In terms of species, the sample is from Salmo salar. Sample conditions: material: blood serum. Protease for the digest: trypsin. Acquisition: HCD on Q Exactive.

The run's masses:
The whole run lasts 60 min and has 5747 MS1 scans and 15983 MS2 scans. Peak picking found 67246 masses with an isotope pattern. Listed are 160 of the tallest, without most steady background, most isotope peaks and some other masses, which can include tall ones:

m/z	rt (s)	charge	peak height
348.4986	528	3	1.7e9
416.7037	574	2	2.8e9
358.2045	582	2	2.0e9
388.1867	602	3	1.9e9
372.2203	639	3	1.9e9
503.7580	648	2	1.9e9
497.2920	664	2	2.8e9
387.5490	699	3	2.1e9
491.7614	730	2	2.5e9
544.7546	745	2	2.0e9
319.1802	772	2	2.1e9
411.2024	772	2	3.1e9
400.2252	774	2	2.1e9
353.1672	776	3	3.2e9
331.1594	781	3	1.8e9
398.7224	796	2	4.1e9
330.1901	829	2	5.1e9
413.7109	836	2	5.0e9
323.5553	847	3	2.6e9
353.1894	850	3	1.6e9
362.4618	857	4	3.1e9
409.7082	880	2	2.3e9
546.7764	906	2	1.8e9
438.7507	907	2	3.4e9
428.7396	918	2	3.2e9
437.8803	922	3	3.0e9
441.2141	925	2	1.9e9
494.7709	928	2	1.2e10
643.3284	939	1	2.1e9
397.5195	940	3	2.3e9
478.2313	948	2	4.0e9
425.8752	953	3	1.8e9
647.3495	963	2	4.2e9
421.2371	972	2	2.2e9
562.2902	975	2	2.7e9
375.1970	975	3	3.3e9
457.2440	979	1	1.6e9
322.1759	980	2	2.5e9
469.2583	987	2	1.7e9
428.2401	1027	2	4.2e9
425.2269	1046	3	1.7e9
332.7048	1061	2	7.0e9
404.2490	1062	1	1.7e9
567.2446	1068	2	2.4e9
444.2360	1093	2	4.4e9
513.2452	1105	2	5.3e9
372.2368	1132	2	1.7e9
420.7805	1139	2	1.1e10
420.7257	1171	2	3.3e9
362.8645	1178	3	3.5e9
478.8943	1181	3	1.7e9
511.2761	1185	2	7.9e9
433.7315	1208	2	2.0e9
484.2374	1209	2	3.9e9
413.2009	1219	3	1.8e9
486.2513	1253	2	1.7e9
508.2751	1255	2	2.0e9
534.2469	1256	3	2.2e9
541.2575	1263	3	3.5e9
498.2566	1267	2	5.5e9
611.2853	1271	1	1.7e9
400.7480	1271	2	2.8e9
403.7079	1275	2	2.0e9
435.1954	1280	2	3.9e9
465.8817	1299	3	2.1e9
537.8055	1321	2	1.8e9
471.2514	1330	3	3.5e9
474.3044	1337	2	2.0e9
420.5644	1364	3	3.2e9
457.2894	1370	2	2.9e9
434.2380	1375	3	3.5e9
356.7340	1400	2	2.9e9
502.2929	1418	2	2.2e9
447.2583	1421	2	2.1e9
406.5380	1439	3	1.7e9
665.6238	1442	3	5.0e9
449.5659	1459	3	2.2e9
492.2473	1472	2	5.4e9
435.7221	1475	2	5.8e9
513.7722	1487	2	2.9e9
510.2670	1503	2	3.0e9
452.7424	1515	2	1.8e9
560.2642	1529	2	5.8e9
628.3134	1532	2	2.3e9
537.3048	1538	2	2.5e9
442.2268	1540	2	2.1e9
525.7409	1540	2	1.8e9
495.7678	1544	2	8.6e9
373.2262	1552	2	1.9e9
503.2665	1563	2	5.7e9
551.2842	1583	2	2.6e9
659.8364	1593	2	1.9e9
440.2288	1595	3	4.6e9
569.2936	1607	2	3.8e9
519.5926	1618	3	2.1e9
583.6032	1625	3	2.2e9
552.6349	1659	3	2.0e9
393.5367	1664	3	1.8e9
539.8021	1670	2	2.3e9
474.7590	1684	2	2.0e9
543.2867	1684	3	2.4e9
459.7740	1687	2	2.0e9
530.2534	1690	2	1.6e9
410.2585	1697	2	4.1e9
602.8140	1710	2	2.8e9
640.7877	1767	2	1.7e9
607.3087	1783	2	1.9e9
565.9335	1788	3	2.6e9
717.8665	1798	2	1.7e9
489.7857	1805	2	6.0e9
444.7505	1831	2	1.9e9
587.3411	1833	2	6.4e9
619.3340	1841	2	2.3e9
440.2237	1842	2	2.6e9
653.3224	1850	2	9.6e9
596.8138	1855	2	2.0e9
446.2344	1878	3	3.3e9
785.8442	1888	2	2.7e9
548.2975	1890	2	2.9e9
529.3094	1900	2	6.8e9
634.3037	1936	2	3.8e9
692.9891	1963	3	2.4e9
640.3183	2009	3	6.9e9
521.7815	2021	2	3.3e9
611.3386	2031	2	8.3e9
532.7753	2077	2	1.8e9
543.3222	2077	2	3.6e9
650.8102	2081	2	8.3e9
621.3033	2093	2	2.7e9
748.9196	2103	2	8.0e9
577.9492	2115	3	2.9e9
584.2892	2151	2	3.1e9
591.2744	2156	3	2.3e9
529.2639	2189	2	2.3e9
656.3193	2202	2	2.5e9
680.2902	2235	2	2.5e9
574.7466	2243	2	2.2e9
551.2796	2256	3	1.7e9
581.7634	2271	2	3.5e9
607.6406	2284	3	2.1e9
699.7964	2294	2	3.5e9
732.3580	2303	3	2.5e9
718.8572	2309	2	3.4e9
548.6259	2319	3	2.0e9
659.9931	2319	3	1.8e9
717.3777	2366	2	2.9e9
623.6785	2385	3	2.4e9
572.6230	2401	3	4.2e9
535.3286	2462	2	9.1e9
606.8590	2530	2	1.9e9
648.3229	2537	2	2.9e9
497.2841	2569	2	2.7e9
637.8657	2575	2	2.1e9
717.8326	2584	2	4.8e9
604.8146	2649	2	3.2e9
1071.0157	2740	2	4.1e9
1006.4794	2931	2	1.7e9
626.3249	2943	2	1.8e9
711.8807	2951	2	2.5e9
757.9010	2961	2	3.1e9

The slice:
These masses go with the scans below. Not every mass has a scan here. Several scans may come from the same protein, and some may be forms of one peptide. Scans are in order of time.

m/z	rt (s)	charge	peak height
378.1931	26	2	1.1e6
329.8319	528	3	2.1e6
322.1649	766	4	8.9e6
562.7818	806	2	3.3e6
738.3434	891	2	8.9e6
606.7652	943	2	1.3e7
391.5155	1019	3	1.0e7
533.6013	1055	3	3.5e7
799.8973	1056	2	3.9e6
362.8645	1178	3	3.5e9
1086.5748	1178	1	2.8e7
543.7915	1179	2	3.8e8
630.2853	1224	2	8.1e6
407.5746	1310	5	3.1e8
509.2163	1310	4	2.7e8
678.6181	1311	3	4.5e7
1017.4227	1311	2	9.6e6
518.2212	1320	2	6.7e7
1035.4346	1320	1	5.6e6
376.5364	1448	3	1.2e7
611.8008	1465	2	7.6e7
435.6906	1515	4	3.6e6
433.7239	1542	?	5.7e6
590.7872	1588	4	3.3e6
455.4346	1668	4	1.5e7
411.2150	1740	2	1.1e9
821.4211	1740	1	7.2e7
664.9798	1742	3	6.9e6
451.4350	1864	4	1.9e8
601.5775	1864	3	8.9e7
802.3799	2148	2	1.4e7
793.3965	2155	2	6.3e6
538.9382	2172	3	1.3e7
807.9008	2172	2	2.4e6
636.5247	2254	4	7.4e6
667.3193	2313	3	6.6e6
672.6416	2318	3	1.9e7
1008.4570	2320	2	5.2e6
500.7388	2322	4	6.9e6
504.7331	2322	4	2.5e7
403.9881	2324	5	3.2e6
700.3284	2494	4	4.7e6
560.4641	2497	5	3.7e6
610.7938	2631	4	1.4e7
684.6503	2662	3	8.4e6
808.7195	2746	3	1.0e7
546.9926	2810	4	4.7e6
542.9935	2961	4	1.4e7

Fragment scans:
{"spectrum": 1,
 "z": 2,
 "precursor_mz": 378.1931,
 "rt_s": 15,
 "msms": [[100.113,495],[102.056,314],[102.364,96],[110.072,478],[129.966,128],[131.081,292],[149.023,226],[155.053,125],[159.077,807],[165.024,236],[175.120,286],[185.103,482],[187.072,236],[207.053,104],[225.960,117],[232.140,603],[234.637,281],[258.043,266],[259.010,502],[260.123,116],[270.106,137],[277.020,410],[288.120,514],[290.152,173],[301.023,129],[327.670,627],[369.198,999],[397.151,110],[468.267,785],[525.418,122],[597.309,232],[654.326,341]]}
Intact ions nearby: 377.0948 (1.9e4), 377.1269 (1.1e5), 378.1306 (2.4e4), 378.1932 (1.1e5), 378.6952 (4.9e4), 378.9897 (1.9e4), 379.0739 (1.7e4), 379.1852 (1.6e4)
Fragment matches: immonium E 102.056, immonium H 110.072, a2 131.081, b2 159.077, y1 175.120, internal GE 187.072, y2 232.140, y4^2 234.637, a3 260.123, b3-H2O 270.106, b3 288.120, y5-H2O^2 290.152, y6^2 327.670, y3 369.198, y4 468.267, y5 597.309, y6 654.326
Proposed peptide: TGEVHGR
Match confidence: 0.99
Other candidates: n/a
Protein: Hemopexin (hpxa, A0A1S3PQV6)

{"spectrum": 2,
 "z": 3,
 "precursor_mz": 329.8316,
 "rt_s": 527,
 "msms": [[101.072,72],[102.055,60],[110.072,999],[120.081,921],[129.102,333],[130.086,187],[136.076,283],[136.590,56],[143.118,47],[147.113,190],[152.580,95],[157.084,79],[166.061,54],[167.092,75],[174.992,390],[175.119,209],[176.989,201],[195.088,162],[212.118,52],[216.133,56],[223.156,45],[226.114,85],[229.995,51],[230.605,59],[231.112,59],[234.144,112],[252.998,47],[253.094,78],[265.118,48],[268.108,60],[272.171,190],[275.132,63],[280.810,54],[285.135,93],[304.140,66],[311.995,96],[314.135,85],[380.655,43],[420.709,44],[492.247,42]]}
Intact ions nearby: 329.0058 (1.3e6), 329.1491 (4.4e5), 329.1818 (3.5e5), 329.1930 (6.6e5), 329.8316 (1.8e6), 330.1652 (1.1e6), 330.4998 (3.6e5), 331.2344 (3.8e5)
Fragment matches: immonium Q 101.072, immonium H 110.072, immonium F 120.081, y1-H2O 129.102, y1-NH3 130.086, y1 147.113, internal HG-CO 167.092, internal HG 195.088, y2-H2O 216.133, y2 234.144, y7^3 280.810, b2 285.135, b5^2 304.140, y7^2 420.709, y4-NH3 492.247
Proposed peptide: FHGHQFSK
Match confidence: 0.99
Other candidates: n/a
Protein: Hemopexin (hpxa, A0A1S3PQV6)

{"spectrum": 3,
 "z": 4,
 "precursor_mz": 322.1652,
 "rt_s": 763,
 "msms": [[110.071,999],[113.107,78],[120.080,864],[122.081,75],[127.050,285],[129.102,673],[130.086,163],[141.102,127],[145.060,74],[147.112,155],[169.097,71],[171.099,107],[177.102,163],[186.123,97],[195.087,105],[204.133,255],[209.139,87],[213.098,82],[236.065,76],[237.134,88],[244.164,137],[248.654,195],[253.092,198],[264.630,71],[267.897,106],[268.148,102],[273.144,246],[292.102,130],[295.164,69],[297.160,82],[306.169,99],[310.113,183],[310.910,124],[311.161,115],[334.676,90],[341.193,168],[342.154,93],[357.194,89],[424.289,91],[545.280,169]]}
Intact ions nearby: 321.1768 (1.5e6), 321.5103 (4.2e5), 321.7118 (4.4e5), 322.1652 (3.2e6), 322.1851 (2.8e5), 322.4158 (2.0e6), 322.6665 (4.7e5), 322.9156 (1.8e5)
Fragment matches: immonium H 110.071, immonium F 120.080, y1-H2O 129.102, y1-NH3 130.086, a2 145.060, y1 147.112, y3^2 171.099, y2-H2O 186.123, internal HG 195.087, y2 204.133, internal HV-CO 209.139, internal HV 237.134, internal DH 253.092, y5-NH3^2 264.630, y5^2 273.144, b3-H2O 292.102, b3 310.113, y3 341.193, internal GFH 342.154, y5 545.280
Proposed peptide: GDHVFK[Carbamidomethyl]GFHGK
Match confidence: 0.70
Other candidates: n/a
Protein: Hemopexin (hpxa, A0A1S3PQV6), if the peptide is right

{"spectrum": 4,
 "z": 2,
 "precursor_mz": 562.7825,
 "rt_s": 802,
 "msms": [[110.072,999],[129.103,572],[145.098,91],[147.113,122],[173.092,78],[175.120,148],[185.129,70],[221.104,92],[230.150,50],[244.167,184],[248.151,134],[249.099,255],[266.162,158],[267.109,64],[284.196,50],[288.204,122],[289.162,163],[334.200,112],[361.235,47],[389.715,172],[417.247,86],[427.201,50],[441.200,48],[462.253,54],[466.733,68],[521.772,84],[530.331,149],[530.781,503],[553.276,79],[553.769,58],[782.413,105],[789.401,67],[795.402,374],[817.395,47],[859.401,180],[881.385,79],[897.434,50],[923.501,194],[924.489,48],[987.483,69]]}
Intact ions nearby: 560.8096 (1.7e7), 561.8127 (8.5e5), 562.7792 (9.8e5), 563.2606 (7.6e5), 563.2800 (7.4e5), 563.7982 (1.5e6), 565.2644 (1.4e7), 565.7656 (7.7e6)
Fragment matches: immonium H 110.072, y1-H2O 129.103, y1 147.113, y2 244.167, b2-H2O 248.151, b2 266.162, b3-H2O 361.235, b7^2 441.200, precursor-CH4SO^2 530.781, precursor-H2O^2 553.769, y7-CH4SO 795.402, b7-CH4SO 817.395, y7 859.401, b7 881.385, y8-CH4SO 923.501, y8 987.483
Proposed peptide: HKLEM[Oxidation]GFPK + a sodium ion in place of a proton (+21.982 Da) (site open)
Match confidence: 0.90
Other candidates: n/a
Protein: Hemopexin (hpxa, A0A1S3PQV6)

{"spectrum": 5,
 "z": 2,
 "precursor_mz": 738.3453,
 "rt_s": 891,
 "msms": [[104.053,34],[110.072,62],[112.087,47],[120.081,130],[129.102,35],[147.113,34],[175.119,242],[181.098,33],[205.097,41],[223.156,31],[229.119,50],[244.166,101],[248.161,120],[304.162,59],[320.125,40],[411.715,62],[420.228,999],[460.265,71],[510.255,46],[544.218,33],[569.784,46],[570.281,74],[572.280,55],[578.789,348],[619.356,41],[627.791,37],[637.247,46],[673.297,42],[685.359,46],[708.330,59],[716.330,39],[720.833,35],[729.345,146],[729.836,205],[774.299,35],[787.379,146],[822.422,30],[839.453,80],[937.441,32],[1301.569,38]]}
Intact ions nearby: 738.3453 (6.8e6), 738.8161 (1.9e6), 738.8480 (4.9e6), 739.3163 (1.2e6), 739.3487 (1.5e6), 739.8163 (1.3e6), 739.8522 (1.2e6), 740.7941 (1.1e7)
Fragment matches: immonium H 110.072, immonium R-NH3 112.087, immonium F 120.081, y1 175.119, b2 205.097, y2 304.162, b3 320.125, y6-NH3^2 411.715, y6^2 420.228, y3 460.265, y9-H2O^2 569.784, y9-NH3^2 570.281, y4-NH3 572.280, y9^2 578.789, y10-NH3^2 627.791, b6 637.247, y5-NH3 685.359, precursor-H2O^2 729.345, precursor-NH3^2 729.836, b7 774.299, y6-NH3 822.422, y6 839.453, y7-NH3 937.441, b11 1301.569
Proposed peptide: FGDTTDHIERER
Match confidence: 0.99
Other candidates: n/a
Protein: Hemopexin (hpxa, A0A1S3PQV6)

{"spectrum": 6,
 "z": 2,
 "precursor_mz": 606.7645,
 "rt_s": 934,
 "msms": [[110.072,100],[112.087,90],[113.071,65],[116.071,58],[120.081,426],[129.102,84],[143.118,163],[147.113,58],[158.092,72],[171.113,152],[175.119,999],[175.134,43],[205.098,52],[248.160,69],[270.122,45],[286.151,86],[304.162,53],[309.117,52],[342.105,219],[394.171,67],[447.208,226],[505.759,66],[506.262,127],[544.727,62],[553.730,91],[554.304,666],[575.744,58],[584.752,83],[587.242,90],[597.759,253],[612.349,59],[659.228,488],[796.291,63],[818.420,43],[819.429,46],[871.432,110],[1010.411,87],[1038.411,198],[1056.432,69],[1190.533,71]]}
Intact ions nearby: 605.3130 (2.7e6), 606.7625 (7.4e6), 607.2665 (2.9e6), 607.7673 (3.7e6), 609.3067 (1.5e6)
Relative to scan 5, this peptide measures about 263.16 Da lighter. Recurring here: that scan's b2, y1 and y2. Moved by the same mass: that scan's b11 to 1038.411 (b9 here).
Fragment matches: immonium H 110.072, immonium R-NH3 112.087, immonium F 120.081, y1-NH3 158.092, y1 175.119, b2 205.098, y2-H2O 286.151, y2 304.162, b3 342.105, y4 554.304, precursor-H2O^2 597.759, b6 659.228, b7 796.291, y7 871.432, b9 1038.411
Proposed peptide: FGDTTDHIER + a sodium ion in place of a proton (+21.982 Da) (site open)
Match confidence: 0.90
Other candidates: n/a
Protein: Hemopexin (hpxa, A0A1S3PQV6)

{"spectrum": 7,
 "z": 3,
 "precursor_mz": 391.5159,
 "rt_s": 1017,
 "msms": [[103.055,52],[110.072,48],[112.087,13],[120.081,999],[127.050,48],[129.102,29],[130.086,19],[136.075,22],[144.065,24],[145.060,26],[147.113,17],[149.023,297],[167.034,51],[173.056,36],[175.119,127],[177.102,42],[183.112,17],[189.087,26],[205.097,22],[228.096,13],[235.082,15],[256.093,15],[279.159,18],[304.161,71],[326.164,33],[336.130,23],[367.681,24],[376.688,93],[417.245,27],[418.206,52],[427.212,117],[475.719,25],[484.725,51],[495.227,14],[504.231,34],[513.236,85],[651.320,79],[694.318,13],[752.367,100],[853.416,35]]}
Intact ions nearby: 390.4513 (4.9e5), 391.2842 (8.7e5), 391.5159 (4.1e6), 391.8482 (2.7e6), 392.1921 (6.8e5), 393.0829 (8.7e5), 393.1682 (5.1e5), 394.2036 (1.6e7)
Relative to scan 6, this peptide measures about 39.99 Da lighter. Recurring here: that scan's b2, y1 and y2.
Fragment matches: immonium H 110.072, immonium R-NH3 112.087, immonium F 120.081, internal GD-CO 145.060, internal GD 173.056, y1 175.119, a2 177.102, b2 205.097, internal D[Dehydrated]H 235.082, y2 304.161, y5^2 326.164, internal TD[Dehydrated]H 336.130, y6-H2O^2 367.681, y6^2 376.688, y3 417.245, y7-H2O^2 418.206, y7^2 427.212, y8-H2O^2 475.719, y8^2 484.725, y9-H2O^2 504.231, y9^2 513.236, y5 651.320, y6 752.367, y7 853.416
Proposed peptide: FGDTTD[Dehydrated]HIER
Match confidence: 0.85
Other candidates: n/a
Protein: Hemopexin (hpxa, A0A1S3PQV6)

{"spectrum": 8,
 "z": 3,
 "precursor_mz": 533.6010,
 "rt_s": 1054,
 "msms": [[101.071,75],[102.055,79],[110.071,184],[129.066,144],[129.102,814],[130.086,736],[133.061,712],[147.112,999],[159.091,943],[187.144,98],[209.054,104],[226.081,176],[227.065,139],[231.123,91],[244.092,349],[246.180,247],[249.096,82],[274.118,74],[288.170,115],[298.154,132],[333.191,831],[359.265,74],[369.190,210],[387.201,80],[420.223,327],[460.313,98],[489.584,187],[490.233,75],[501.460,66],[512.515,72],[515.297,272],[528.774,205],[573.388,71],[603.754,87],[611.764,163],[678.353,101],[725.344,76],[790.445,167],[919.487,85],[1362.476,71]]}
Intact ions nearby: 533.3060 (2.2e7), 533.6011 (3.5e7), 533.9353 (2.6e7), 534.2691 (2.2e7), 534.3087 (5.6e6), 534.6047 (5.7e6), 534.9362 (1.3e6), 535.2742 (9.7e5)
Fragment matches: immonium Q 101.071, immonium E 102.055, immonium H 110.071, y1-H2O 129.102, y1-NH3 130.086, y1 147.112, b2-H2O 226.081, b2-NH3 227.065, b2 244.092, y2 246.180, y3 359.265, y4 460.313, y9^2 528.774, y5 573.388, b11-H2O^2 611.764, y12^2 678.353, y7 790.445, y8 919.487
Proposed peptide: DQNGKHEGC[Carbamidomethyl]LTLVK
Match confidence: 0.99
Other candidates: n/a
Protein: C-type lectin domain-containing protein (LOC106565579, A0A1S3LBJ3)

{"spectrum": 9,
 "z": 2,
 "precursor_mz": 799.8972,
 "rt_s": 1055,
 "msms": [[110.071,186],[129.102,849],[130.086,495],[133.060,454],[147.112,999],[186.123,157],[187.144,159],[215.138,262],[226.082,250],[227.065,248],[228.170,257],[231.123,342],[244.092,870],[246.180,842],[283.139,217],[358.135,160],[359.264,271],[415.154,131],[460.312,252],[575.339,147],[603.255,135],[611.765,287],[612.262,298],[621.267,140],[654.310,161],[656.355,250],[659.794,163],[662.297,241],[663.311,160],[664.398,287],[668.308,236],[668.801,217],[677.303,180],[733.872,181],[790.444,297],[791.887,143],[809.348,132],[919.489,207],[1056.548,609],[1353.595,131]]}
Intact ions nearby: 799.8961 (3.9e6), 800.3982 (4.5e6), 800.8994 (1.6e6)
Same neutral mass as scan 8, at another charge and at about the same time. Shared peaks include that scan's b2, y1, y2, y3, y4, y7 and y8.
Fragment matches: immonium H 110.071, y1-H2O 129.102, y1-NH3 130.086, y1 147.112, internal GK 186.123, internal LT-CO 187.144, internal LT 215.138, b2-H2O 226.082, b2-NH3 227.065, y2-H2O 228.170, b2 244.092, y2 246.180, b3 358.135, y3 359.264, b4 415.154, y4 460.312, b11-H2O^2 611.765, b11-NH3^2 612.262, b6-H2O 662.297, b12-H2O^2 668.308, b12-NH3^2 668.801, b12^2 677.303, y13-NH3^2 733.872, y7 790.444, b7 809.348, y8 919.489, y9 1056.548
Proposed peptide: DQNGKHEGC[Carbamidomethyl]LTLVK
Match confidence: 0.99
Other candidates: n/a
Protein: C-type lectin domain-containing protein (LOC106565579, A0A1S3LBJ3)

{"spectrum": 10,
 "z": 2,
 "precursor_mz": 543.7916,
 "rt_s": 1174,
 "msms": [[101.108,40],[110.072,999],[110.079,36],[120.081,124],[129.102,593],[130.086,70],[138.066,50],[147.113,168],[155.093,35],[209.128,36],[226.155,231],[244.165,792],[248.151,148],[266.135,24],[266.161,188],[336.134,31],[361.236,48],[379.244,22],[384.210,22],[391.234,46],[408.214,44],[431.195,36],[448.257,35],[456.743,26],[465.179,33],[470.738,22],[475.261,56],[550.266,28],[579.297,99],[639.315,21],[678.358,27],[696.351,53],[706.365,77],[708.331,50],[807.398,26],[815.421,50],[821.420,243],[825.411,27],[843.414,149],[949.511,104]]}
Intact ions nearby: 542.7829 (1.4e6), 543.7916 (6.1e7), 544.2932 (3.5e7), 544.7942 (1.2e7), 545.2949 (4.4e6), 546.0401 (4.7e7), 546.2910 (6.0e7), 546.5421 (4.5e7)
Against scan 4, the neutral mass is about 37.98 Da lighter. Recurring here: scan 4's b2, y1 and y2. Moved by the same mass: scan 4's b7 to 843.414, y7 to 821.420, y8 to 949.511.
Fragment matches: immonium K 101.108, immonium H 110.072, immonium F 120.081, y1-H2O 129.102, y1-NH3 130.086, y1 147.113, y2-H2O 226.155, y2 244.165, b2-H2O 248.151, b2 266.161, internal MGF 336.134, b3-H2O 361.236, b3 379.244, y3 391.234, internal LEMG 431.195, y4 448.257, internal EMGF 465.179, b8^2 470.738, y8^2 475.261, y5 579.297, b6 696.351, y6 708.331, a7 815.421, y7 821.420, b7-H2O 825.411, b7 843.414, y8 949.511
Proposed peptide: HKLEMGFPK
Match confidence: 0.99
Other candidates: n/a
Protein: Hemopexin (hpxa, A0A1S3PQV6)

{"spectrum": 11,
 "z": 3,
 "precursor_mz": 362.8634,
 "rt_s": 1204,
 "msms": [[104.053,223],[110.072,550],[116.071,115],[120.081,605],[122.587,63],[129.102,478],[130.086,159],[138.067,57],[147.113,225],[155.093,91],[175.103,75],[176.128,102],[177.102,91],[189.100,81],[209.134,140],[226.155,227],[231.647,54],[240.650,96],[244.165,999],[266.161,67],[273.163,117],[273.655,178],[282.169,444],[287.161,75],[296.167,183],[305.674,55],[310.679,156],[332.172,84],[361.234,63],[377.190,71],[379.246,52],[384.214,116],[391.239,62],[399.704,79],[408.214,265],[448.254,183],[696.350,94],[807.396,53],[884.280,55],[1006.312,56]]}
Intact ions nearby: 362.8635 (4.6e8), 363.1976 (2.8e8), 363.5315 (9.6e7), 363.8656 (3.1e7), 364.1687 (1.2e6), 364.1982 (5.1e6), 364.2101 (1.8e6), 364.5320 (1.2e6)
Same neutral mass as scan 10, at another charge and at about the same time. Recurring here: that scan's b2, b3, b6, y1, y2 and y4.
Fragment matches: immonium M 104.053, immonium H 110.072, immonium F 120.081, y2^2 122.587, y1-H2O 129.102, y1-NH3 130.086, y1 147.113, y2-H2O 226.155, y2 244.165, b2 266.161, b3-H2O 361.234, b3 379.246, y4 448.254, b6 696.350
Proposed peptide: HKLEMGFPK
Match confidence: 0.99
Other candidates: n/a
Protein: Hemopexin (hpxa, A0A1S3PQV6)

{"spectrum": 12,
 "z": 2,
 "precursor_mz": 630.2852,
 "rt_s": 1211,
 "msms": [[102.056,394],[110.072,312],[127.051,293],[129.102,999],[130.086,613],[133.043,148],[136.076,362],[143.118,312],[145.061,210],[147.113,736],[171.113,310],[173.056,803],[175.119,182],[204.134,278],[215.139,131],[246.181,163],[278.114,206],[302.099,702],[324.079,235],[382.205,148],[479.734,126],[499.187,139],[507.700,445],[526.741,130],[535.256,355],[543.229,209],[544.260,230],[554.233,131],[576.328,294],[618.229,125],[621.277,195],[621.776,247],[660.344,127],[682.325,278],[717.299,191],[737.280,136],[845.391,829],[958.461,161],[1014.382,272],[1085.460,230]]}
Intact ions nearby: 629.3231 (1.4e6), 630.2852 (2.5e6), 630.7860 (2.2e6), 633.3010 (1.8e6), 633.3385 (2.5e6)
Fragment matches: no ion series assigned
Proposed peptide: none found

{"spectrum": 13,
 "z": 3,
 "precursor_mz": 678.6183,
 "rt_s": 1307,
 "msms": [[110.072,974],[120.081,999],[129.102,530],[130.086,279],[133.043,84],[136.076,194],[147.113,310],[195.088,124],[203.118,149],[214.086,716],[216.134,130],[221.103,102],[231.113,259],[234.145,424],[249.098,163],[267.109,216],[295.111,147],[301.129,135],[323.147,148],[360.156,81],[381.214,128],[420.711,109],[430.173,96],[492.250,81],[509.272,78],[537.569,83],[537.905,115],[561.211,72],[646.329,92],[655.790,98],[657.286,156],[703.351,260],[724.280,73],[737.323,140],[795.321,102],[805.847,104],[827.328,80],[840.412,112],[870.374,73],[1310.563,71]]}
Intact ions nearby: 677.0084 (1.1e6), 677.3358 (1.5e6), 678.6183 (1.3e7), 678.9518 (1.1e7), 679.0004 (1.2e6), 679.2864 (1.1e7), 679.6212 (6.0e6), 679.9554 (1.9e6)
Compared with scan 2, the neutral mass is about 1046.36 Da heavier. Shared peaks include scan 2's y1, y2 and y7^2. Shifted by that mass, divided by the ion's charge: scan 2's b5^2 to 827.328 (b12^2 here).
Fragment matches: immonium H 110.072, immonium F 120.081, y1-H2O 129.102, y1-NH3 130.086, immonium C(cam) 133.043, immonium Y 136.076, y1 147.113, internal HG 195.088, y2-H2O 216.134, b2-CH4SO 231.113, y2 234.145, internal EH-H2O 249.098, internal EH 267.109, b2 295.111, internal HY 301.129, internal GHQ 323.147, b3-CH4SO 360.156, y3 381.214, y7^2 420.711, internal EHY 430.173, y4-NH3 492.250, y4 509.272, y12^3 537.569, y12^3 M+1 537.905, b4 561.211, y5 646.329, y10^2 655.790, precursor-CH4SO^3 657.286, y6 703.351, b5 724.280, y11^2 737.323, y12^2 805.847, b12^2 827.328, y7 840.412, y13^2 870.374, y10 1310.563
Proposed peptide: FM[Oxidation]EHYYC[Carbamidomethyl]FHGHQFSK
Match confidence: 0.99
Other candidates: n/a
Protein: Hemopexin (hpxa, A0A1S3PQV6)

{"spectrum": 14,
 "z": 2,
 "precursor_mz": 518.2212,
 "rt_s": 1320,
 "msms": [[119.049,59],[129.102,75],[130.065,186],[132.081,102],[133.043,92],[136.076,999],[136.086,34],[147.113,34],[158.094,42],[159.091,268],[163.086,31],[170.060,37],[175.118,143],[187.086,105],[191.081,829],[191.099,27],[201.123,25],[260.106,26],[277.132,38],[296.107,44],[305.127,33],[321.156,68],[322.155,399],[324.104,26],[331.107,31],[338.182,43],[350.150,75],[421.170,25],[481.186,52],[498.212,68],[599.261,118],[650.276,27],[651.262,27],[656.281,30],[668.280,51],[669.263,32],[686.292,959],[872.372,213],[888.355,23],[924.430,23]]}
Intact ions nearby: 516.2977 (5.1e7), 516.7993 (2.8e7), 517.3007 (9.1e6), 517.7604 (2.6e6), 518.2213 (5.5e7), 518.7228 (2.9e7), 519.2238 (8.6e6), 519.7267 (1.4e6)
Fragment matches: immonium C(cam) 133.043, immonium Y 136.076, y1-NH3 158.094, immonium W 159.091, y1 175.118, y2-NH3 321.156, a2 322.155, y2 338.182, b2 350.150, y3-NH3 481.186, y3 498.212, y4 599.261, y5-H2O 668.280, y5-NH3 669.263, y5 686.292, y6 872.372
Proposed peptide: YWSTC[Carbamidomethyl]YR
Match confidence: 0.99
Other candidates: n/a
Protein: C-type lectin domain-containing protein (LOC106565579, A0A1S3LBJ3)

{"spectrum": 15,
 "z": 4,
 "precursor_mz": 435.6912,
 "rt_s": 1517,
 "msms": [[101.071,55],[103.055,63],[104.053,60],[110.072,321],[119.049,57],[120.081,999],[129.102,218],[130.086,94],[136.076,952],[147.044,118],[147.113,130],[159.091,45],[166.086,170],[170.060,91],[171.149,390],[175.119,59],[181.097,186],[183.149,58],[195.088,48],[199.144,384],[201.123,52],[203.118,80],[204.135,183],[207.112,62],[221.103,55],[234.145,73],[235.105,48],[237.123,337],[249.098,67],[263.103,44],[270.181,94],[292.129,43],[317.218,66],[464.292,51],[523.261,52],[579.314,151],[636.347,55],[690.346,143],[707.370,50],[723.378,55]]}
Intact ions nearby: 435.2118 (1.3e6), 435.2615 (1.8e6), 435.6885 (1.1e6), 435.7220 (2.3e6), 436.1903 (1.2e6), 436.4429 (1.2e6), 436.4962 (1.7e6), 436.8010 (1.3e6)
Fragment matches: immonium Q 101.071, immonium H 110.072, immonium F 120.081, y1-H2O 129.102, y1-NH3 130.086, immonium Y 136.076, y1 147.113, internal HG 195.088, y2 234.145, b2-H2O 249.098
Proposed peptide: EHYYC[Carbamidomethyl]FHGHQFSK
Match confidence: 0.40
Other candidates: n/a
Protein: Hemopexin (hpxa, A0A1S3PQV6), if the peptide is right

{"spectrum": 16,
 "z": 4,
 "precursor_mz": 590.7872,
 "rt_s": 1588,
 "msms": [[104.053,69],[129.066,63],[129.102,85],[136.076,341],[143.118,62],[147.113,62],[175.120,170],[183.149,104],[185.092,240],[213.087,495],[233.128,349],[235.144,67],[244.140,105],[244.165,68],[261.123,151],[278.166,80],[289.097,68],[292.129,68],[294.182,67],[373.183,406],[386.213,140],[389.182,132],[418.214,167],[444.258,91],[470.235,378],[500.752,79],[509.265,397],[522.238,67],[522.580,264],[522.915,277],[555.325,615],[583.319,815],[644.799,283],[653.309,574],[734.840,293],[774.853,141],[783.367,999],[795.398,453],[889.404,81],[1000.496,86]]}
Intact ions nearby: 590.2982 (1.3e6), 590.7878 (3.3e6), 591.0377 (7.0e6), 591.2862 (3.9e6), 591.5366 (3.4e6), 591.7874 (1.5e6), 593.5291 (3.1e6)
Fragment matches: immonium Y 136.076, y1 175.120, internal PS 185.092, internal PD 213.087, internal PY-CO 233.128, b2 244.140, internal PY 261.123, internal QC[Carbamidomethyl] 289.097, internal YQ 292.129, b3 373.183, y3 386.213, internal PYQ 389.182, b4 470.235, y9-NH3^2 500.752, y9^2 509.265, y13^3 522.580, y13^3 M+1 522.915, a5 555.325, b5 583.319, y11-NH3^2 644.799, y11^2 653.309, y12^2 734.840, y13-NH3^2 774.853, y13^2 783.367, b7 795.398, y15^2 889.404, y9-NH3 1000.496
Proposed peptide: RSEPIPDPYQC[Carbamidomethyl]PSGFSRPNR
Match confidence: 0.99
Other candidates: n/a
Protein: C-type lectin domain-containing protein (LOC106565579, A0A1S3LBJ3)

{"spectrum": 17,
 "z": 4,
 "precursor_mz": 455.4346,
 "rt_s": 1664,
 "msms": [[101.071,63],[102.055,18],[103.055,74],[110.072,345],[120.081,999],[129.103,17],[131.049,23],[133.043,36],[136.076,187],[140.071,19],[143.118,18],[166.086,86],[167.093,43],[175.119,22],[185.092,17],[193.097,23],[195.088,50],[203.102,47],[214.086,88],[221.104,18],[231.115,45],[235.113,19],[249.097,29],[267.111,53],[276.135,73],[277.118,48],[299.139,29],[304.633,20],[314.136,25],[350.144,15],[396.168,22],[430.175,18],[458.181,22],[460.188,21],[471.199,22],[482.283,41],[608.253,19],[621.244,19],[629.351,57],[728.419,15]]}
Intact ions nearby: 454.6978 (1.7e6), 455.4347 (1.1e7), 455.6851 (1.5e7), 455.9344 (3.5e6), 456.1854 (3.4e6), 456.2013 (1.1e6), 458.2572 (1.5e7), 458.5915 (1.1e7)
Fragment matches: immonium Q 101.071, immonium E 102.055, immonium H 110.072, immonium F 120.081, immonium C(cam) 133.043, immonium Y 136.076, y1 166.086, internal HG-CO 167.093, internal HG 195.088, b2-CH4SO 231.115, a2 267.111, y2-H2O 276.135, y2-NH3 277.118, y5-NH3^2 304.633, internal EHY 430.175, y7-NH3^2 458.181, y4-NH3 471.199, y5-NH3 608.253, y9-NH3^2 621.244
Proposed peptide: FM[Oxidation]EHYYC[Carbamidomethyl]FHGHQF
Match confidence: 0.30
Other candidates: n/a
Protein: Hemopexin (hpxa, A0A1S3PQV6), if the peptide is right

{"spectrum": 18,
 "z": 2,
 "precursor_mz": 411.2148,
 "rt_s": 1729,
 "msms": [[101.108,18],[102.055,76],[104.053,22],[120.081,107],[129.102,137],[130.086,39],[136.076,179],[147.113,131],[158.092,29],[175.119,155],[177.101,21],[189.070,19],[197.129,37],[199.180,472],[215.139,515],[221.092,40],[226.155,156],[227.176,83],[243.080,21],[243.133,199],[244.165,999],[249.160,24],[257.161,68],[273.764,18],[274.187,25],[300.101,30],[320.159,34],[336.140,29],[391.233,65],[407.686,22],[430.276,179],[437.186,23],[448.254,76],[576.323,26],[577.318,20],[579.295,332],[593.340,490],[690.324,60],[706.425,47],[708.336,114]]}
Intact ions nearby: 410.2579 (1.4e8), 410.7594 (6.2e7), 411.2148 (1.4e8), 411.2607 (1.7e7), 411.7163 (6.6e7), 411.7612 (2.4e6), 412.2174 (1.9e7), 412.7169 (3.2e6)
Relative to scan 11, the neutral mass is about 265.15 Da lighter. The peaks in common include scan 11's y1, y2 and y4.
Fragment matches: immonium K 101.108, immonium E 102.055, immonium M 104.053, immonium F 120.081, y1-H2O 129.102, y1-NH3 130.086, y1 147.113, internal MG 189.070, a2 215.139, y2-H2O 226.155, b2 243.133, y2 244.165, internal MGF 336.140, y3 391.233, y4 448.254, y5 579.295, y6-H2O 690.324, y6 708.336
Proposed peptide: LEMGFPK
Match confidence: 0.99
Other candidates: n/a
Protein: Hemopexin (hpxa, A0A1S3PQV6)

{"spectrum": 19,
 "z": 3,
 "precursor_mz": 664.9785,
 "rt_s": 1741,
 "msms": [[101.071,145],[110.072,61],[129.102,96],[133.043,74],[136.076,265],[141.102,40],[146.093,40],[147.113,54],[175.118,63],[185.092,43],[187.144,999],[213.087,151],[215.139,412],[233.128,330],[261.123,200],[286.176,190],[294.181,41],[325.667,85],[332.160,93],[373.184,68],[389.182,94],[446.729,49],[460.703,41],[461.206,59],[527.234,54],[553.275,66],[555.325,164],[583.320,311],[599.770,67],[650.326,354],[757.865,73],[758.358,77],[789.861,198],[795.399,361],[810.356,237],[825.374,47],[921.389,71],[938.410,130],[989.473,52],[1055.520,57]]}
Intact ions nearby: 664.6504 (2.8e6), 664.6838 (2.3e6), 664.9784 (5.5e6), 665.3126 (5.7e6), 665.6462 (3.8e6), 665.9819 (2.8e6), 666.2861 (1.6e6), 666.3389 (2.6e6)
Compared with scan 16, this peptide measures about 367.21 Da lighter. Shared peaks include scan 16's b3, b5, b7 and y1. Moved by the same mass, divided by the ion's charge: scan 16's y9^2 to 325.667 (y6^2 here), y13^2 to 599.770 (y10^2 here).
Fragment matches: immonium Q 101.071, immonium C(cam) 133.043, immonium Y 136.076, y1 175.118, y6^2 325.667, b3 373.184, internal PYQ 389.182, b8^2 446.729, y8-H2O^2 460.703, y5 553.275, a5 555.325, b5 583.320, y10^2 599.770, y6 650.326, b7 795.399, y7 810.356, y8-NH3 921.389, y8 938.410, b9 1055.520
Proposed peptide: RSEPIPDPYQC[Carbamidomethyl]PSGFSR
Match confidence: 0.99
Other candidates: n/a
Protein: C-type lectin domain-containing protein (LOC106565579, A0A1S3LBJ3)

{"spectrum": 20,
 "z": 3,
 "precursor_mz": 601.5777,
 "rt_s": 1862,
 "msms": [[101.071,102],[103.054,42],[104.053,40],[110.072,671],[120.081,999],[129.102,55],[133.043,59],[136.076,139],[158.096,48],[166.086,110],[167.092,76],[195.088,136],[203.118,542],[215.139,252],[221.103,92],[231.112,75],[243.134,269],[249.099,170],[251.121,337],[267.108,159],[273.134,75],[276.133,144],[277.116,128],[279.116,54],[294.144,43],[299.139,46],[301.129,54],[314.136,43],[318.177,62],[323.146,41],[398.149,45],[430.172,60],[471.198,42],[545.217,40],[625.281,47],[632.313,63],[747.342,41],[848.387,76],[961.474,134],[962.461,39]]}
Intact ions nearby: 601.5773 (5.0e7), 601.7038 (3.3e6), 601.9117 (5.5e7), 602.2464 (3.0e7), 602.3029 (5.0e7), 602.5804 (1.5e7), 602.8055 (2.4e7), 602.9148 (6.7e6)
Fragment matches: immonium Q 101.071, immonium M 104.053, immonium H 110.072, immonium F 120.081, immonium C(cam) 133.043, immonium Y 136.076, y1 166.086, internal HG-CO 167.092, internal HG 195.088, internal EH-H2O 249.099, a2 251.121, internal EH 267.108, internal HY-CO 273.134, y2-H2O 276.133, y2-NH3 277.116, b2 279.116, y2 294.144, internal HY 301.129, internal GHQ 323.146, internal MEH 398.149, internal EHY 430.172, y4-NH3 471.198, b4 545.217, y5 625.281
Proposed peptide: FMEHYYC[Carbamidomethyl]FHGHQF
Match confidence: 0.85
Other candidates: n/a
Protein: Hemopexin (hpxa, A0A1S3PQV6)

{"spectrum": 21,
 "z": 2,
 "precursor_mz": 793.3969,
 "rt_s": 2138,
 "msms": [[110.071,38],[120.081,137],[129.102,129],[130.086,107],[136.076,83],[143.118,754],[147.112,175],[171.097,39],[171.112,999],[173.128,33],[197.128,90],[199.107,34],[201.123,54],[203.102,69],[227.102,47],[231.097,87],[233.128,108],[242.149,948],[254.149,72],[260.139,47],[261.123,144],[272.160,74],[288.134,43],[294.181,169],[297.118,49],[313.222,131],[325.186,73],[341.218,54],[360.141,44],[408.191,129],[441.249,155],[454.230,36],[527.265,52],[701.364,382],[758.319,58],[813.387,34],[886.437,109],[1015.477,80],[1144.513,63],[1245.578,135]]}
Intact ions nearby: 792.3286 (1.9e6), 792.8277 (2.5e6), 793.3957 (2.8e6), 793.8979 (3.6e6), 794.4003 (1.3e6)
Fragment matches: immonium F 120.081, y1-H2O 129.102, y1-NH3 130.086, immonium Y 136.076, a2 143.118, y1 147.112, b2 171.112, internal VT-CO 173.128, internal VT 201.123, internal TE-CO 203.102, internal TE 231.097, internal PY-CO 233.128, b3 242.149, internal AVT-H2O 254.149, internal PY 261.123, internal AVT 272.160, y2 294.181, a4 313.222, b4 341.218, internal TEE 360.141, internal PYF 408.191, y3 441.249, y5 701.364, y7 886.437, y8 1015.477, y10 1245.578
Proposed peptide: AVAVTEEGQPYFFK
Match confidence: 0.99
Other candidates: n/a
Protein: Hemopexin (hpxa, A0A1S3PQV6)

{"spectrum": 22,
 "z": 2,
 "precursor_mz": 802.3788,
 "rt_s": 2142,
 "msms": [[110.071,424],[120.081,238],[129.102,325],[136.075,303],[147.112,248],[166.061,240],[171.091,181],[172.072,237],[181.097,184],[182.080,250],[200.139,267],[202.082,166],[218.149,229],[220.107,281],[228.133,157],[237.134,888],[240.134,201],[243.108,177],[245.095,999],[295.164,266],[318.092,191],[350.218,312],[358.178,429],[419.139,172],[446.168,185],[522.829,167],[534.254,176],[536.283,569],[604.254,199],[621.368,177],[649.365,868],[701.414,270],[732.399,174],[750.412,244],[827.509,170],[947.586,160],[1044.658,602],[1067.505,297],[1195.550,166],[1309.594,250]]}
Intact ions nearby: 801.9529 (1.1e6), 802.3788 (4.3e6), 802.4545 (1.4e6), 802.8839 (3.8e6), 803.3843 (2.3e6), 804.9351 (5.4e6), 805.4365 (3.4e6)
Fragment matches: immonium H 110.071, immonium Y 136.075, internal GN 172.072, y1 182.080, internal NI-CO 200.139, internal NI 228.133, b2 237.134, internal AGN 243.108, y2 295.164, internal SDD 318.092, b3 350.218, internal TSDD 419.139, b10^2 534.254, b5 536.283, a6 621.368, b6 649.365, b7-H2O 732.399, b7 750.412, b10 1067.505, b12 1195.550, b13 1309.594
Proposed peptide: VHLDAITSDDAGNIY
Match confidence: 0.99
Other candidates: n/a
Protein: Hemopexin (hpxa, A0A1S3PQV6)

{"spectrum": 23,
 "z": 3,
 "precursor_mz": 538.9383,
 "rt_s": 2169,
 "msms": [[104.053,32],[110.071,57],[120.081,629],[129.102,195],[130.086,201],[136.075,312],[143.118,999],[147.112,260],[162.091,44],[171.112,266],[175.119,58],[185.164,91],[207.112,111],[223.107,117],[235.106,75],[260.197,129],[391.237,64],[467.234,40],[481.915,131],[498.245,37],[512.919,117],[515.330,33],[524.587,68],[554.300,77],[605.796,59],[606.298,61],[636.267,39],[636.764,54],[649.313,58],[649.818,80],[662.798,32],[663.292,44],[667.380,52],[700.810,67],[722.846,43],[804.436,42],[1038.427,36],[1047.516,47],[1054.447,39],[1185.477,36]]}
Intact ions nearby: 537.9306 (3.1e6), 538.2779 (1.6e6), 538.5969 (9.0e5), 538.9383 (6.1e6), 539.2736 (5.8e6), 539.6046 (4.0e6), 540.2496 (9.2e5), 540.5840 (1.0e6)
Fragment matches: immonium M 104.053, immonium H 110.071, immonium F 120.081, y1-H2O 129.102, y1-NH3 130.086, immonium Y 136.075, a2 143.118, y1 147.112, b2 171.112, internal FS-CO 207.112, internal FS 235.106, y2 260.197, y3 391.237, y4 554.300, y9^2 605.796, y9^2 M+1 606.298, y10^2 649.313, y10^2 M+1 649.818, y5 667.380, y11^2 722.846, y6 804.436, y8 1047.516
Proposed peptide: AVFSYENHLYMIK
Match confidence: 0.99
Other candidates: n/a
Protein: Hemopexin (hpxa, A0A1S3PQV6)

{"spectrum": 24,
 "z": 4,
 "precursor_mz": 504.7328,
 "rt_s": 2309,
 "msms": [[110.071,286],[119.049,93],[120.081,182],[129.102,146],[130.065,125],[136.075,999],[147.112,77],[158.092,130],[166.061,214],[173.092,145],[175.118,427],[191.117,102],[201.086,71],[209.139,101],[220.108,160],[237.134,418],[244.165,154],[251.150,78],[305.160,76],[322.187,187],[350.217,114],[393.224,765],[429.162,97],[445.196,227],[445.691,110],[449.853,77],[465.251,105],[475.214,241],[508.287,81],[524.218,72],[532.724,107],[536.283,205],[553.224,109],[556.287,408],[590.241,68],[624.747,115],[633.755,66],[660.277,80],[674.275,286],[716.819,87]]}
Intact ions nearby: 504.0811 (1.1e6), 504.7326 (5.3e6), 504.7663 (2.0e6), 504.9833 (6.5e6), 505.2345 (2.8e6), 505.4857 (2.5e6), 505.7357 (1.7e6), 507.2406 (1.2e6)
Compared with scan 22, this peptide measures about 412.16 Da heavier. Shared peaks include that scan's b2, b3 and b5.
Fragment matches: immonium H 110.071, immonium F 120.081, immonium Y 136.075, y1-NH3 158.092, y1 175.118, a2 209.139, b2 237.134, internal HL 251.150, y2-NH3 305.160, y2 322.187, b3 350.217, y3 393.224, a5 508.287, y9-NH3^2 524.218, y9^2 532.724, b5 536.283, b10^2 553.224, y4 556.287, y10^2 590.241, y11-H2O^2 624.747, y11^2 633.755, b13^2 674.275
Proposed peptide: VHLDAITSDDAGNIYAFR with a calcium ion in place of two protons (+37.947 Da) (unlocalised)
Match confidence: 0.90
Other candidates: n/a
Protein: Hemopexin (hpxa, A0A1S3PQV6)

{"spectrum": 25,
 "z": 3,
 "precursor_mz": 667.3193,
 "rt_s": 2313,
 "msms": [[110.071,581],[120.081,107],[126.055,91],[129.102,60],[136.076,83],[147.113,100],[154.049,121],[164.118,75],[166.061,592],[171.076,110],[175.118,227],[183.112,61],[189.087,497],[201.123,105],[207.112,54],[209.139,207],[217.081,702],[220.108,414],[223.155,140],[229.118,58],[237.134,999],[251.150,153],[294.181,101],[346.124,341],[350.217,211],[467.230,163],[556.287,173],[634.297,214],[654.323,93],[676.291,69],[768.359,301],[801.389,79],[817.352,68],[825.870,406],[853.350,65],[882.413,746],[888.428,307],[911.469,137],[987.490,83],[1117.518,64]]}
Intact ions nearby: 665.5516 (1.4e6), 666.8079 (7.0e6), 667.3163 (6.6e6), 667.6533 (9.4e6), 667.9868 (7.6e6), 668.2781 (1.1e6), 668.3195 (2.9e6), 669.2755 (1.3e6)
Fragment matches: immonium H 110.071, immonium F 120.081, immonium Y 136.076, internal TS-H2O 171.076, y1 175.118, internal TS 189.087, internal LD-CO 201.123, a2 209.139, internal HL-CO 223.155, internal LD 229.118, b2 237.134, internal HL 251.150, b3 350.217, y4 556.287, y17^3 634.297, y12^2 676.291, y14^2 768.359, y15-NH3^2 817.352, y15^2 825.870, y16^2 882.413, y8 911.469
Proposed peptide: VHLDAITSDDAGNIYAFR with a sodium ion in place of a proton (+21.982 Da); the site is not settled
Match confidence: 0.40
Other candidates: n/a
Protein: Hemopexin (hpxa, A0A1S3PQV6), if the peptide is right

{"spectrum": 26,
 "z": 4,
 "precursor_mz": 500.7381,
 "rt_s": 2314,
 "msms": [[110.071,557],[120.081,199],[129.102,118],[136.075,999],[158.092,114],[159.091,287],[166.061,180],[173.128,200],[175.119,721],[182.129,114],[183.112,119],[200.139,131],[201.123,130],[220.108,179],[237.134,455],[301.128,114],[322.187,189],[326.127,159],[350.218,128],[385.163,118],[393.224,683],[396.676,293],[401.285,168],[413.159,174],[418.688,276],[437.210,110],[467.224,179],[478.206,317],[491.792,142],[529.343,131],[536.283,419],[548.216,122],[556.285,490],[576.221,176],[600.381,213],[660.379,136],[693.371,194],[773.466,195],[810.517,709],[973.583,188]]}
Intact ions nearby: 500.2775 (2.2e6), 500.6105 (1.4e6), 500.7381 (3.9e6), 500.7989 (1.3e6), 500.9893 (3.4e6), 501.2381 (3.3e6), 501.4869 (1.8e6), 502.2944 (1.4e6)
Fragment matches: immonium H 110.071, immonium F 120.081, immonium Y 136.075, y1-NH3 158.092, y1 175.119, b2 237.134, y2 322.187, b3 350.218, y3 393.224, internal HLDA 437.210, b5 536.283, y4 556.285
Proposed peptide: VHLDAITSDDAGNIYAFR with a sodium ion in place of a proton (+21.982 Da); the site is not settled
Match confidence: 0.40
Other candidates: n/a
Protein: Hemopexin (hpxa, A0A1S3PQV6), if the peptide is right

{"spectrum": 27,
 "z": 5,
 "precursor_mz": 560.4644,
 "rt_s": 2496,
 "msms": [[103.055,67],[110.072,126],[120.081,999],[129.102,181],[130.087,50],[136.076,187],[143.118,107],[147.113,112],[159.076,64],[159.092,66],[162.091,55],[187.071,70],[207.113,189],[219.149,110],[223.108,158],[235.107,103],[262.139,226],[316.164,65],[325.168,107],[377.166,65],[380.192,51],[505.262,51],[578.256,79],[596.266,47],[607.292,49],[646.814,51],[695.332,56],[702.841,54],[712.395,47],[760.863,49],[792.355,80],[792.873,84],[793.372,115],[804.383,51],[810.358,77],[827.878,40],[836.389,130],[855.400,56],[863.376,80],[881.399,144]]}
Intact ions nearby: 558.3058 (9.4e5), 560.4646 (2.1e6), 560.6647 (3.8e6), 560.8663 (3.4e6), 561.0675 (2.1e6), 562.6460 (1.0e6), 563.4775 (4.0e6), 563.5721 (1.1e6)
Fragment matches: immonium H 110.072, immonium F 120.081, y1-H2O 129.102, y1-NH3 130.087, immonium Y 136.076, y1 147.113, internal DA-CO 159.076, internal DA 187.071, internal FS-CO 207.113, internal FS 235.107, y2 262.139, y3 377.166, b3 380.192, y4 505.262, b5-H2O 578.256, b5 596.266, y10^2 646.814, b6 695.332, b7-H2O 792.355, y12^2 792.873, y12^2 M+1 793.372, y13-CH4SO^2 804.383, b7 810.358, y13-NH3^2 827.878, y13^2 836.389, b8 881.399
Proposed peptide: ELHSEVDAVFSYENHLYM[Oxidation]IKDDK
Match confidence: 0.99
Other candidates: n/a
Protein: Hemopexin (hpxa, A0A1S3PQV6)

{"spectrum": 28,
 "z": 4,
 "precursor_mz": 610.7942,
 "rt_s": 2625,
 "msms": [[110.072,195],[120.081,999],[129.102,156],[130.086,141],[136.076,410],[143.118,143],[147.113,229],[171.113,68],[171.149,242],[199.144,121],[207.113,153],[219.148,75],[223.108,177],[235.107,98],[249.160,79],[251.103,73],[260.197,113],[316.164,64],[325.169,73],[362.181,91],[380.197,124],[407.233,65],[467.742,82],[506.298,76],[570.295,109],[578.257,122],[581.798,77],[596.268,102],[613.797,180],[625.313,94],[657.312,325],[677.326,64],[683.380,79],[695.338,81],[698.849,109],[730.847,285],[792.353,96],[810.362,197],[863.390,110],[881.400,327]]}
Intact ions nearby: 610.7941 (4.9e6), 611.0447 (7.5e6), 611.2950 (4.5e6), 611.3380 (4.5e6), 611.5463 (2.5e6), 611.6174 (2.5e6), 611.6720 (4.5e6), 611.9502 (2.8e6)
Against scan 27, this peptide measures about 358.14 Da lighter. Recurring here: scan 27's b3, b5, b6, b7, b8 and y1. Shifted by that mass, divided by the ion's charge: scan 27's y10^2 to 467.742 (y7^2 here), y12^2 to 613.797 (y9^2 here), y13^2 to 657.312 (y10^2 here).
Fragment matches: immonium H 110.072, immonium F 120.081, y1-H2O 129.102, y1-NH3 130.086, immonium Y 136.076, internal AV-CO 143.118, y1 147.113, internal AV 171.113, internal FS-CO 207.113, internal SY-CO 223.108, internal FS 235.107, internal SY 251.103, y2 260.197, b3-H2O 362.181, b3 380.197, y3 407.233, y7^2 467.742, y4-CH4SO 506.298, y4 570.295, b5-H2O 578.257, y9-CH4SO^2 581.798, b5 596.268, y9^2 613.797, y10-CH4SO^2 625.313, y10^2 657.312, b6-H2O 677.326, y5 683.380, b6 695.338, y11-CH4SO^2 698.849, y11^2 730.847, b7-H2O 792.353, b7 810.362, b8-H2O 863.390, b8 881.400
Proposed peptide: ELHSEVDAVFSYENHLYM[Oxidation]IK
Match confidence: 0.99
Other candidates: n/a
Protein: Hemopexin (hpxa, A0A1S3PQV6)

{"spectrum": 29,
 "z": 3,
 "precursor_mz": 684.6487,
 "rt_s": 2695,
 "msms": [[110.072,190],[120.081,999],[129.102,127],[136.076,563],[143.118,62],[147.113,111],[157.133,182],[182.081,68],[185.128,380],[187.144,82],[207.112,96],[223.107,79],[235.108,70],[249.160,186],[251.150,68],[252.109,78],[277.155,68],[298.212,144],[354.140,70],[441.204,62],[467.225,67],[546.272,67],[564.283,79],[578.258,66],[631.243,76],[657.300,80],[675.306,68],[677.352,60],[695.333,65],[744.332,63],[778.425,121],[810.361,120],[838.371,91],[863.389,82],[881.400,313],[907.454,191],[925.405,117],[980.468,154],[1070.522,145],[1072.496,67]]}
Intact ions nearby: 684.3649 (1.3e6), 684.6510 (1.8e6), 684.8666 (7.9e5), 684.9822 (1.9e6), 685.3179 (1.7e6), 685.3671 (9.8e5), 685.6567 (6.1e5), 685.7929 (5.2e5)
Against scan 28, the neutral mass is about 388.22 Da lighter. The peaks in common include that scan's b6, b7 and b8.
Fragment matches: immonium H 110.072, immonium F 120.081, immonium Y 136.076, y1 182.081, internal FS-CO 207.112, internal FS 235.108, internal LH 251.150, internal NH 252.109, y2-H2O 277.155, internal HSE 354.140, b8^2 441.204, b4 467.225, y4 546.272, b5-H2O 578.258, y5-H2O 657.300, y5 675.306, b6 695.333, b7 810.361, y6 838.371, b8-H2O 863.389, b8 881.400, y7 925.405, b9 980.468
Proposed peptide: ELHSEVDAVFSYENHLY
Match confidence: 0.99
Other candidates: n/a
Protein: Hemopexin (hpxa, A0A1S3PQV6)

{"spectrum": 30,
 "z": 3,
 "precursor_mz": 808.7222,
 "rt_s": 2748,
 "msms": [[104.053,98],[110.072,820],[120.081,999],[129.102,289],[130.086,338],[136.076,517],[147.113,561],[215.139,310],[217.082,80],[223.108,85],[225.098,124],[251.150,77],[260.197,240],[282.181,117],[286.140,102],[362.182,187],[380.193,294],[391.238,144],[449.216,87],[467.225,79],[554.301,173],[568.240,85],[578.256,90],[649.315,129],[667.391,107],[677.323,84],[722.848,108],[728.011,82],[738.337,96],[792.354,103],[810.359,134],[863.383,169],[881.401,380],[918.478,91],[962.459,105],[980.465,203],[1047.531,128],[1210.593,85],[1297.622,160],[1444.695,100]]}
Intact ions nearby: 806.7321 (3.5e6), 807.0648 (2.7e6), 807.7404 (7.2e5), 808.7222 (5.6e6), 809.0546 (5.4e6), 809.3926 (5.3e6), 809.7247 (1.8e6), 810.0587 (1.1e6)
Relative to scan 28, the neutral mass is about 16.00 Da lighter. Recurring here: scan 28's b3, b7, b8, y1 and y2. Moved by the same mass, divided by the ion's charge: scan 28's y3 to 391.238, y4 to 554.301, y5 to 667.391, y10^2 to 649.315, y11^2 to 722.848.
Fragment matches: immonium M 104.053, immonium H 110.072, immonium F 120.081, y1-H2O 129.102, y1-NH3 130.086, immonium Y 136.076, y1 147.113, a2 215.139, internal SE 217.082, internal HS 225.098, internal LH 251.150, y2 260.197, internal VDA 286.140, b3-H2O 362.182, b3 380.193, y3 391.238, b4-H2O 449.216, b4 467.225, y4 554.301, b5-H2O 578.256, y10^2 649.315, y5 667.391, b6-H2O 677.323, y11^2 722.848, y18^3 728.011, b7-H2O 792.354, b7 810.359, b8-H2O 863.383, b8 881.401, b9-H2O 962.459, b9 980.465, y8 1047.531, y9 1210.593, y10 1297.622, y11 1444.695
Proposed peptide: ELHSEVDAVFSYENHLYMIK
Match confidence: 0.99
Other candidates: n/a
Protein: Hemopexin (hpxa, A0A1S3PQV6)

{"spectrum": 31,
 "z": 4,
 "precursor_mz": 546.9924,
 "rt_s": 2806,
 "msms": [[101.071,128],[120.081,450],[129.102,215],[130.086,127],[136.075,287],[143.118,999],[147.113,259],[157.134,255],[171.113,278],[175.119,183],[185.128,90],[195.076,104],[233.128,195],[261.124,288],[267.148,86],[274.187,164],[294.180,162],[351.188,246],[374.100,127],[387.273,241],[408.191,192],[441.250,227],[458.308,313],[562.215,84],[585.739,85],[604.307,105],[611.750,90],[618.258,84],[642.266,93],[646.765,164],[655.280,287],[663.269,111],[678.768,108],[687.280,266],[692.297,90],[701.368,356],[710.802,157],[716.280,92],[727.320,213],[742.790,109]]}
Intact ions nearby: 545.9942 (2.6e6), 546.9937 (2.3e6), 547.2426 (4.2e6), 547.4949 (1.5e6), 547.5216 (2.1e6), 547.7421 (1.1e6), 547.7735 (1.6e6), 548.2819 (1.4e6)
Compared with scan 21, the neutral mass is about 599.16 Da heavier. Shared peaks include that scan's y1, y2, y3 and y5.
Fragment matches: immonium Q 101.071, immonium F 120.081, y1-H2O 129.102, y1-NH3 130.086, immonium Y 136.075, a2 143.118, y1 147.113, b2 171.113, internal PY-CO 233.128, internal PY 261.124, y2 294.180, y5^2 351.188, internal PYF 408.191, y3 441.250, b5 562.215, y4 604.307, y10^2 642.266, y5 701.368, y12^2 727.320
Proposed peptide: GLEM[Oxidation]DAVAVTEEGQPYFFK with a potassium ion in place of a proton (+37.956 Da); the site is not settled
Match confidence: 0.90
Other candidates: n/a
Protein: Hemopexin (hpxa, A0A1S3PQV6)

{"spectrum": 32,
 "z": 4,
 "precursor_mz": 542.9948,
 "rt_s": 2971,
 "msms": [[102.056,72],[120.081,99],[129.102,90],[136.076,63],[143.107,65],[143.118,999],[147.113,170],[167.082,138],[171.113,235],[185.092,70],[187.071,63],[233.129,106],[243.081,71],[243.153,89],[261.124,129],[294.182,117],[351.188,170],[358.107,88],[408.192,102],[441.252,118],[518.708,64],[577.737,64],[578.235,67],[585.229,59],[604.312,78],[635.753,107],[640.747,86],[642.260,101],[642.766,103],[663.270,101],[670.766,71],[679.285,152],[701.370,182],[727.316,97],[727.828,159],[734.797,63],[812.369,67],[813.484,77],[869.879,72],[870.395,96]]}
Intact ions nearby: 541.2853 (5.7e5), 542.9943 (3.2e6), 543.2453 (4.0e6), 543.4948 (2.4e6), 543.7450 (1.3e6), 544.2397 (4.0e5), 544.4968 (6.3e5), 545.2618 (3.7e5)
Against scan 31, this peptide measures about 15.99 Da lighter. Shared peaks include scan 31's y1, y2, y3, y4, y5, y5^2, y10^2 and y12^2.
Fragment matches: immonium E 102.056, immonium F 120.081, y1-H2O 129.102, immonium Y 136.076, a2 143.118, y1 147.113, b2 171.113, internal DA 187.071, internal PY-CO 233.129, internal PY 261.124, y2 294.182, y5^2 351.188, internal PYF 408.192, y3 441.252, y4 604.312, y10^2 642.260, y10^2 M+1 642.766, y5 701.370, y12^2 727.316, y14^2 812.369, y15^2 869.879
Proposed peptide: GLEMDAVAVTEEGQPYFFK + a potassium ion in place of a proton (+37.956 Da) (site open)
Match confidence: 0.90
Other candidates: n/a
Protein: Hemopexin (hpxa, A0A1S3PQV6)

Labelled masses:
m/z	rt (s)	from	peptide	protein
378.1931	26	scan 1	TGEVHGR	hpxa
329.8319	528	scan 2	FHGHQFSK	hpxa
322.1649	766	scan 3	GDHVFK[Carbamidomethyl]GFHGK (uncertain)	hpxa, if the peptide is right
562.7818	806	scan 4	HKLEM[Oxidation]GFPK and a sodium ion in place of a proton (+21.982 Da), position not fixed by the fragments	hpxa
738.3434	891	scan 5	FGDTTDHIERER	hpxa
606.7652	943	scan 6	FGDTTDHIER, carrying a sodium ion in place of a proton (+21.982 Da) at an undetermined site	hpxa
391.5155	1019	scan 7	FGDTTD[Dehydrated]HIER	hpxa
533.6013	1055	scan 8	DQNGKHEGC[Carbamidomethyl]LTLVK	C-type lectin domain-containing protein (A0A1S3LBJ3)
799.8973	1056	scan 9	DQNGKHEGC[Carbamidomethyl]LTLVK	C-type lectin domain-containing protein (A0A1S3LBJ3)
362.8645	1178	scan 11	HKLEMGFPK	hpxa
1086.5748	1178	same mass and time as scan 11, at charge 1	HKLEMGFPK	hpxa
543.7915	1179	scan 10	HKLEMGFPK	hpxa
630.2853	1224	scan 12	unlabelled	-
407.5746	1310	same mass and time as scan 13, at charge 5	FM[Oxidation]EHYYC[Carbamidomethyl]FHGHQFSK	hpxa
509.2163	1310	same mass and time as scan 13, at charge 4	FM[Oxidation]EHYYC[Carbamidomethyl]FHGHQFSK	hpxa
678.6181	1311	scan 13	FM[Oxidation]EHYYC[Carbamidomethyl]FHGHQFSK	hpxa
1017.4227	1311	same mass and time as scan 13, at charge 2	FM[Oxidation]EHYYC[Carbamidomethyl]FHGHQFSK	hpxa
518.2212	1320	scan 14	YWSTC[Carbamidomethyl]YR	C-type lectin domain-containing protein (A0A1S3LBJ3)
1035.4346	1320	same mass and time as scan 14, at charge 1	YWSTC[Carbamidomethyl]YR	C-type lectin domain-containing protein (A0A1S3LBJ3)
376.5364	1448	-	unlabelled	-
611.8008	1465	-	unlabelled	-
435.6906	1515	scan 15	EHYYC[Carbamidomethyl]FHGHQFSK (only a guess)	hpxa, if the peptide is right
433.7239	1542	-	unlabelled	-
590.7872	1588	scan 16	RSEPIPDPYQC[Carbamidomethyl]PSGFSRPNR	C-type lectin domain-containing protein (A0A1S3LBJ3)
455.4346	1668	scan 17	FM[Oxidation]EHYYC[Carbamidomethyl]FHGHQF (only a guess)	hpxa, if the peptide is right
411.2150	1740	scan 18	LEMGFPK	hpxa
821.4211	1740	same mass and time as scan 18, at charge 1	LEMGFPK	hpxa
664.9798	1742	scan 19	RSEPIPDPYQC[Carbamidomethyl]PSGFSR	C-type lectin domain-containing protein (A0A1S3LBJ3)
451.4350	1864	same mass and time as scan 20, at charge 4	FMEHYYC[Carbamidomethyl]FHGHQF	hpxa
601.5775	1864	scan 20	FMEHYYC[Carbamidomethyl]FHGHQF	hpxa
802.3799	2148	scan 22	VHLDAITSDDAGNIY	hpxa
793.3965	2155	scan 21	AVAVTEEGQPYFFK	hpxa
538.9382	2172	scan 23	AVFSYENHLYMIK	hpxa
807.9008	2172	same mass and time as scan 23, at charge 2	AVFSYENHLYMIK	hpxa
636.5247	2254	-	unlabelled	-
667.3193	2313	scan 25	VHLDAITSDDAGNIYAFR and a sodium ion in place of a proton (+21.982 Da), position not fixed by the fragments (only a guess)	hpxa, if the peptide is right
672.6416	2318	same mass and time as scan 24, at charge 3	VHLDAITSDDAGNIYAFR with a calcium ion in place of two protons (+37.947 Da) (unlocalised)	hpxa
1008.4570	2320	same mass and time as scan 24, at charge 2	VHLDAITSDDAGNIYAFR, carrying a calcium ion in place of two protons (+37.947 Da) at an undetermined site	hpxa
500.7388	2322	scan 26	VHLDAITSDDAGNIYAFR with a sodium ion in place of a proton (+21.982 Da); the site is not settled (only a guess)	hpxa, if the peptide is right
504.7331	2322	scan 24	VHLDAITSDDAGNIYAFR, carrying a calcium ion in place of two protons (+37.947 Da) at an undetermined site	hpxa
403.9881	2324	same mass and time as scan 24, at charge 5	VHLDAITSDDAGNIYAFR + a calcium ion in place of two protons (+37.947 Da) (site open)	hpxa
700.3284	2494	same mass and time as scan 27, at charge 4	ELHSEVDAVFSYENHLYM[Oxidation]IKDDK	hpxa
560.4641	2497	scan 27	ELHSEVDAVFSYENHLYM[Oxidation]IKDDK	hpxa
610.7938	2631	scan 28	ELHSEVDAVFSYENHLYM[Oxidation]IK	hpxa
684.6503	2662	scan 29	ELHSEVDAVFSYENHLY	hpxa
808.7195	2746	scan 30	ELHSEVDAVFSYENHLYMIK	hpxa
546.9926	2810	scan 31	GLEM[Oxidation]DAVAVTEEGQPYFFK and a potassium ion in place of a proton (+37.956 Da), position not fixed by the fragments	hpxa
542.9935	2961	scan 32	GLEMDAVAVTEEGQPYFFK + a potassium ion in place of a proton (+37.956 Da) (site open)	hpxa

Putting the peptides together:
- Scans 1, 2, 4, 5, 6, 7, 10, 11, 13, 18, 20, 21, 22, 23, 24, 27, 28, 29, 30, 31 and 32: 16 peptides of Hemopexin (hpxa, A0A1S3PQV6). These scans cover residues 54-72, 135-143, 207-221, 226-232, 247-258, 262-279 and 304-326 of its 448 residues. Scans 3, 15, 17, 25 and 26 may belong here too.
- Scans 8, 9, 14, 16 and 19: 4 peptides of C-type lectin domain-containing protein (LOC106565579, A0A1S3LBJ3). These scans cover residues 42-68 and 133-146 of its 174 residues.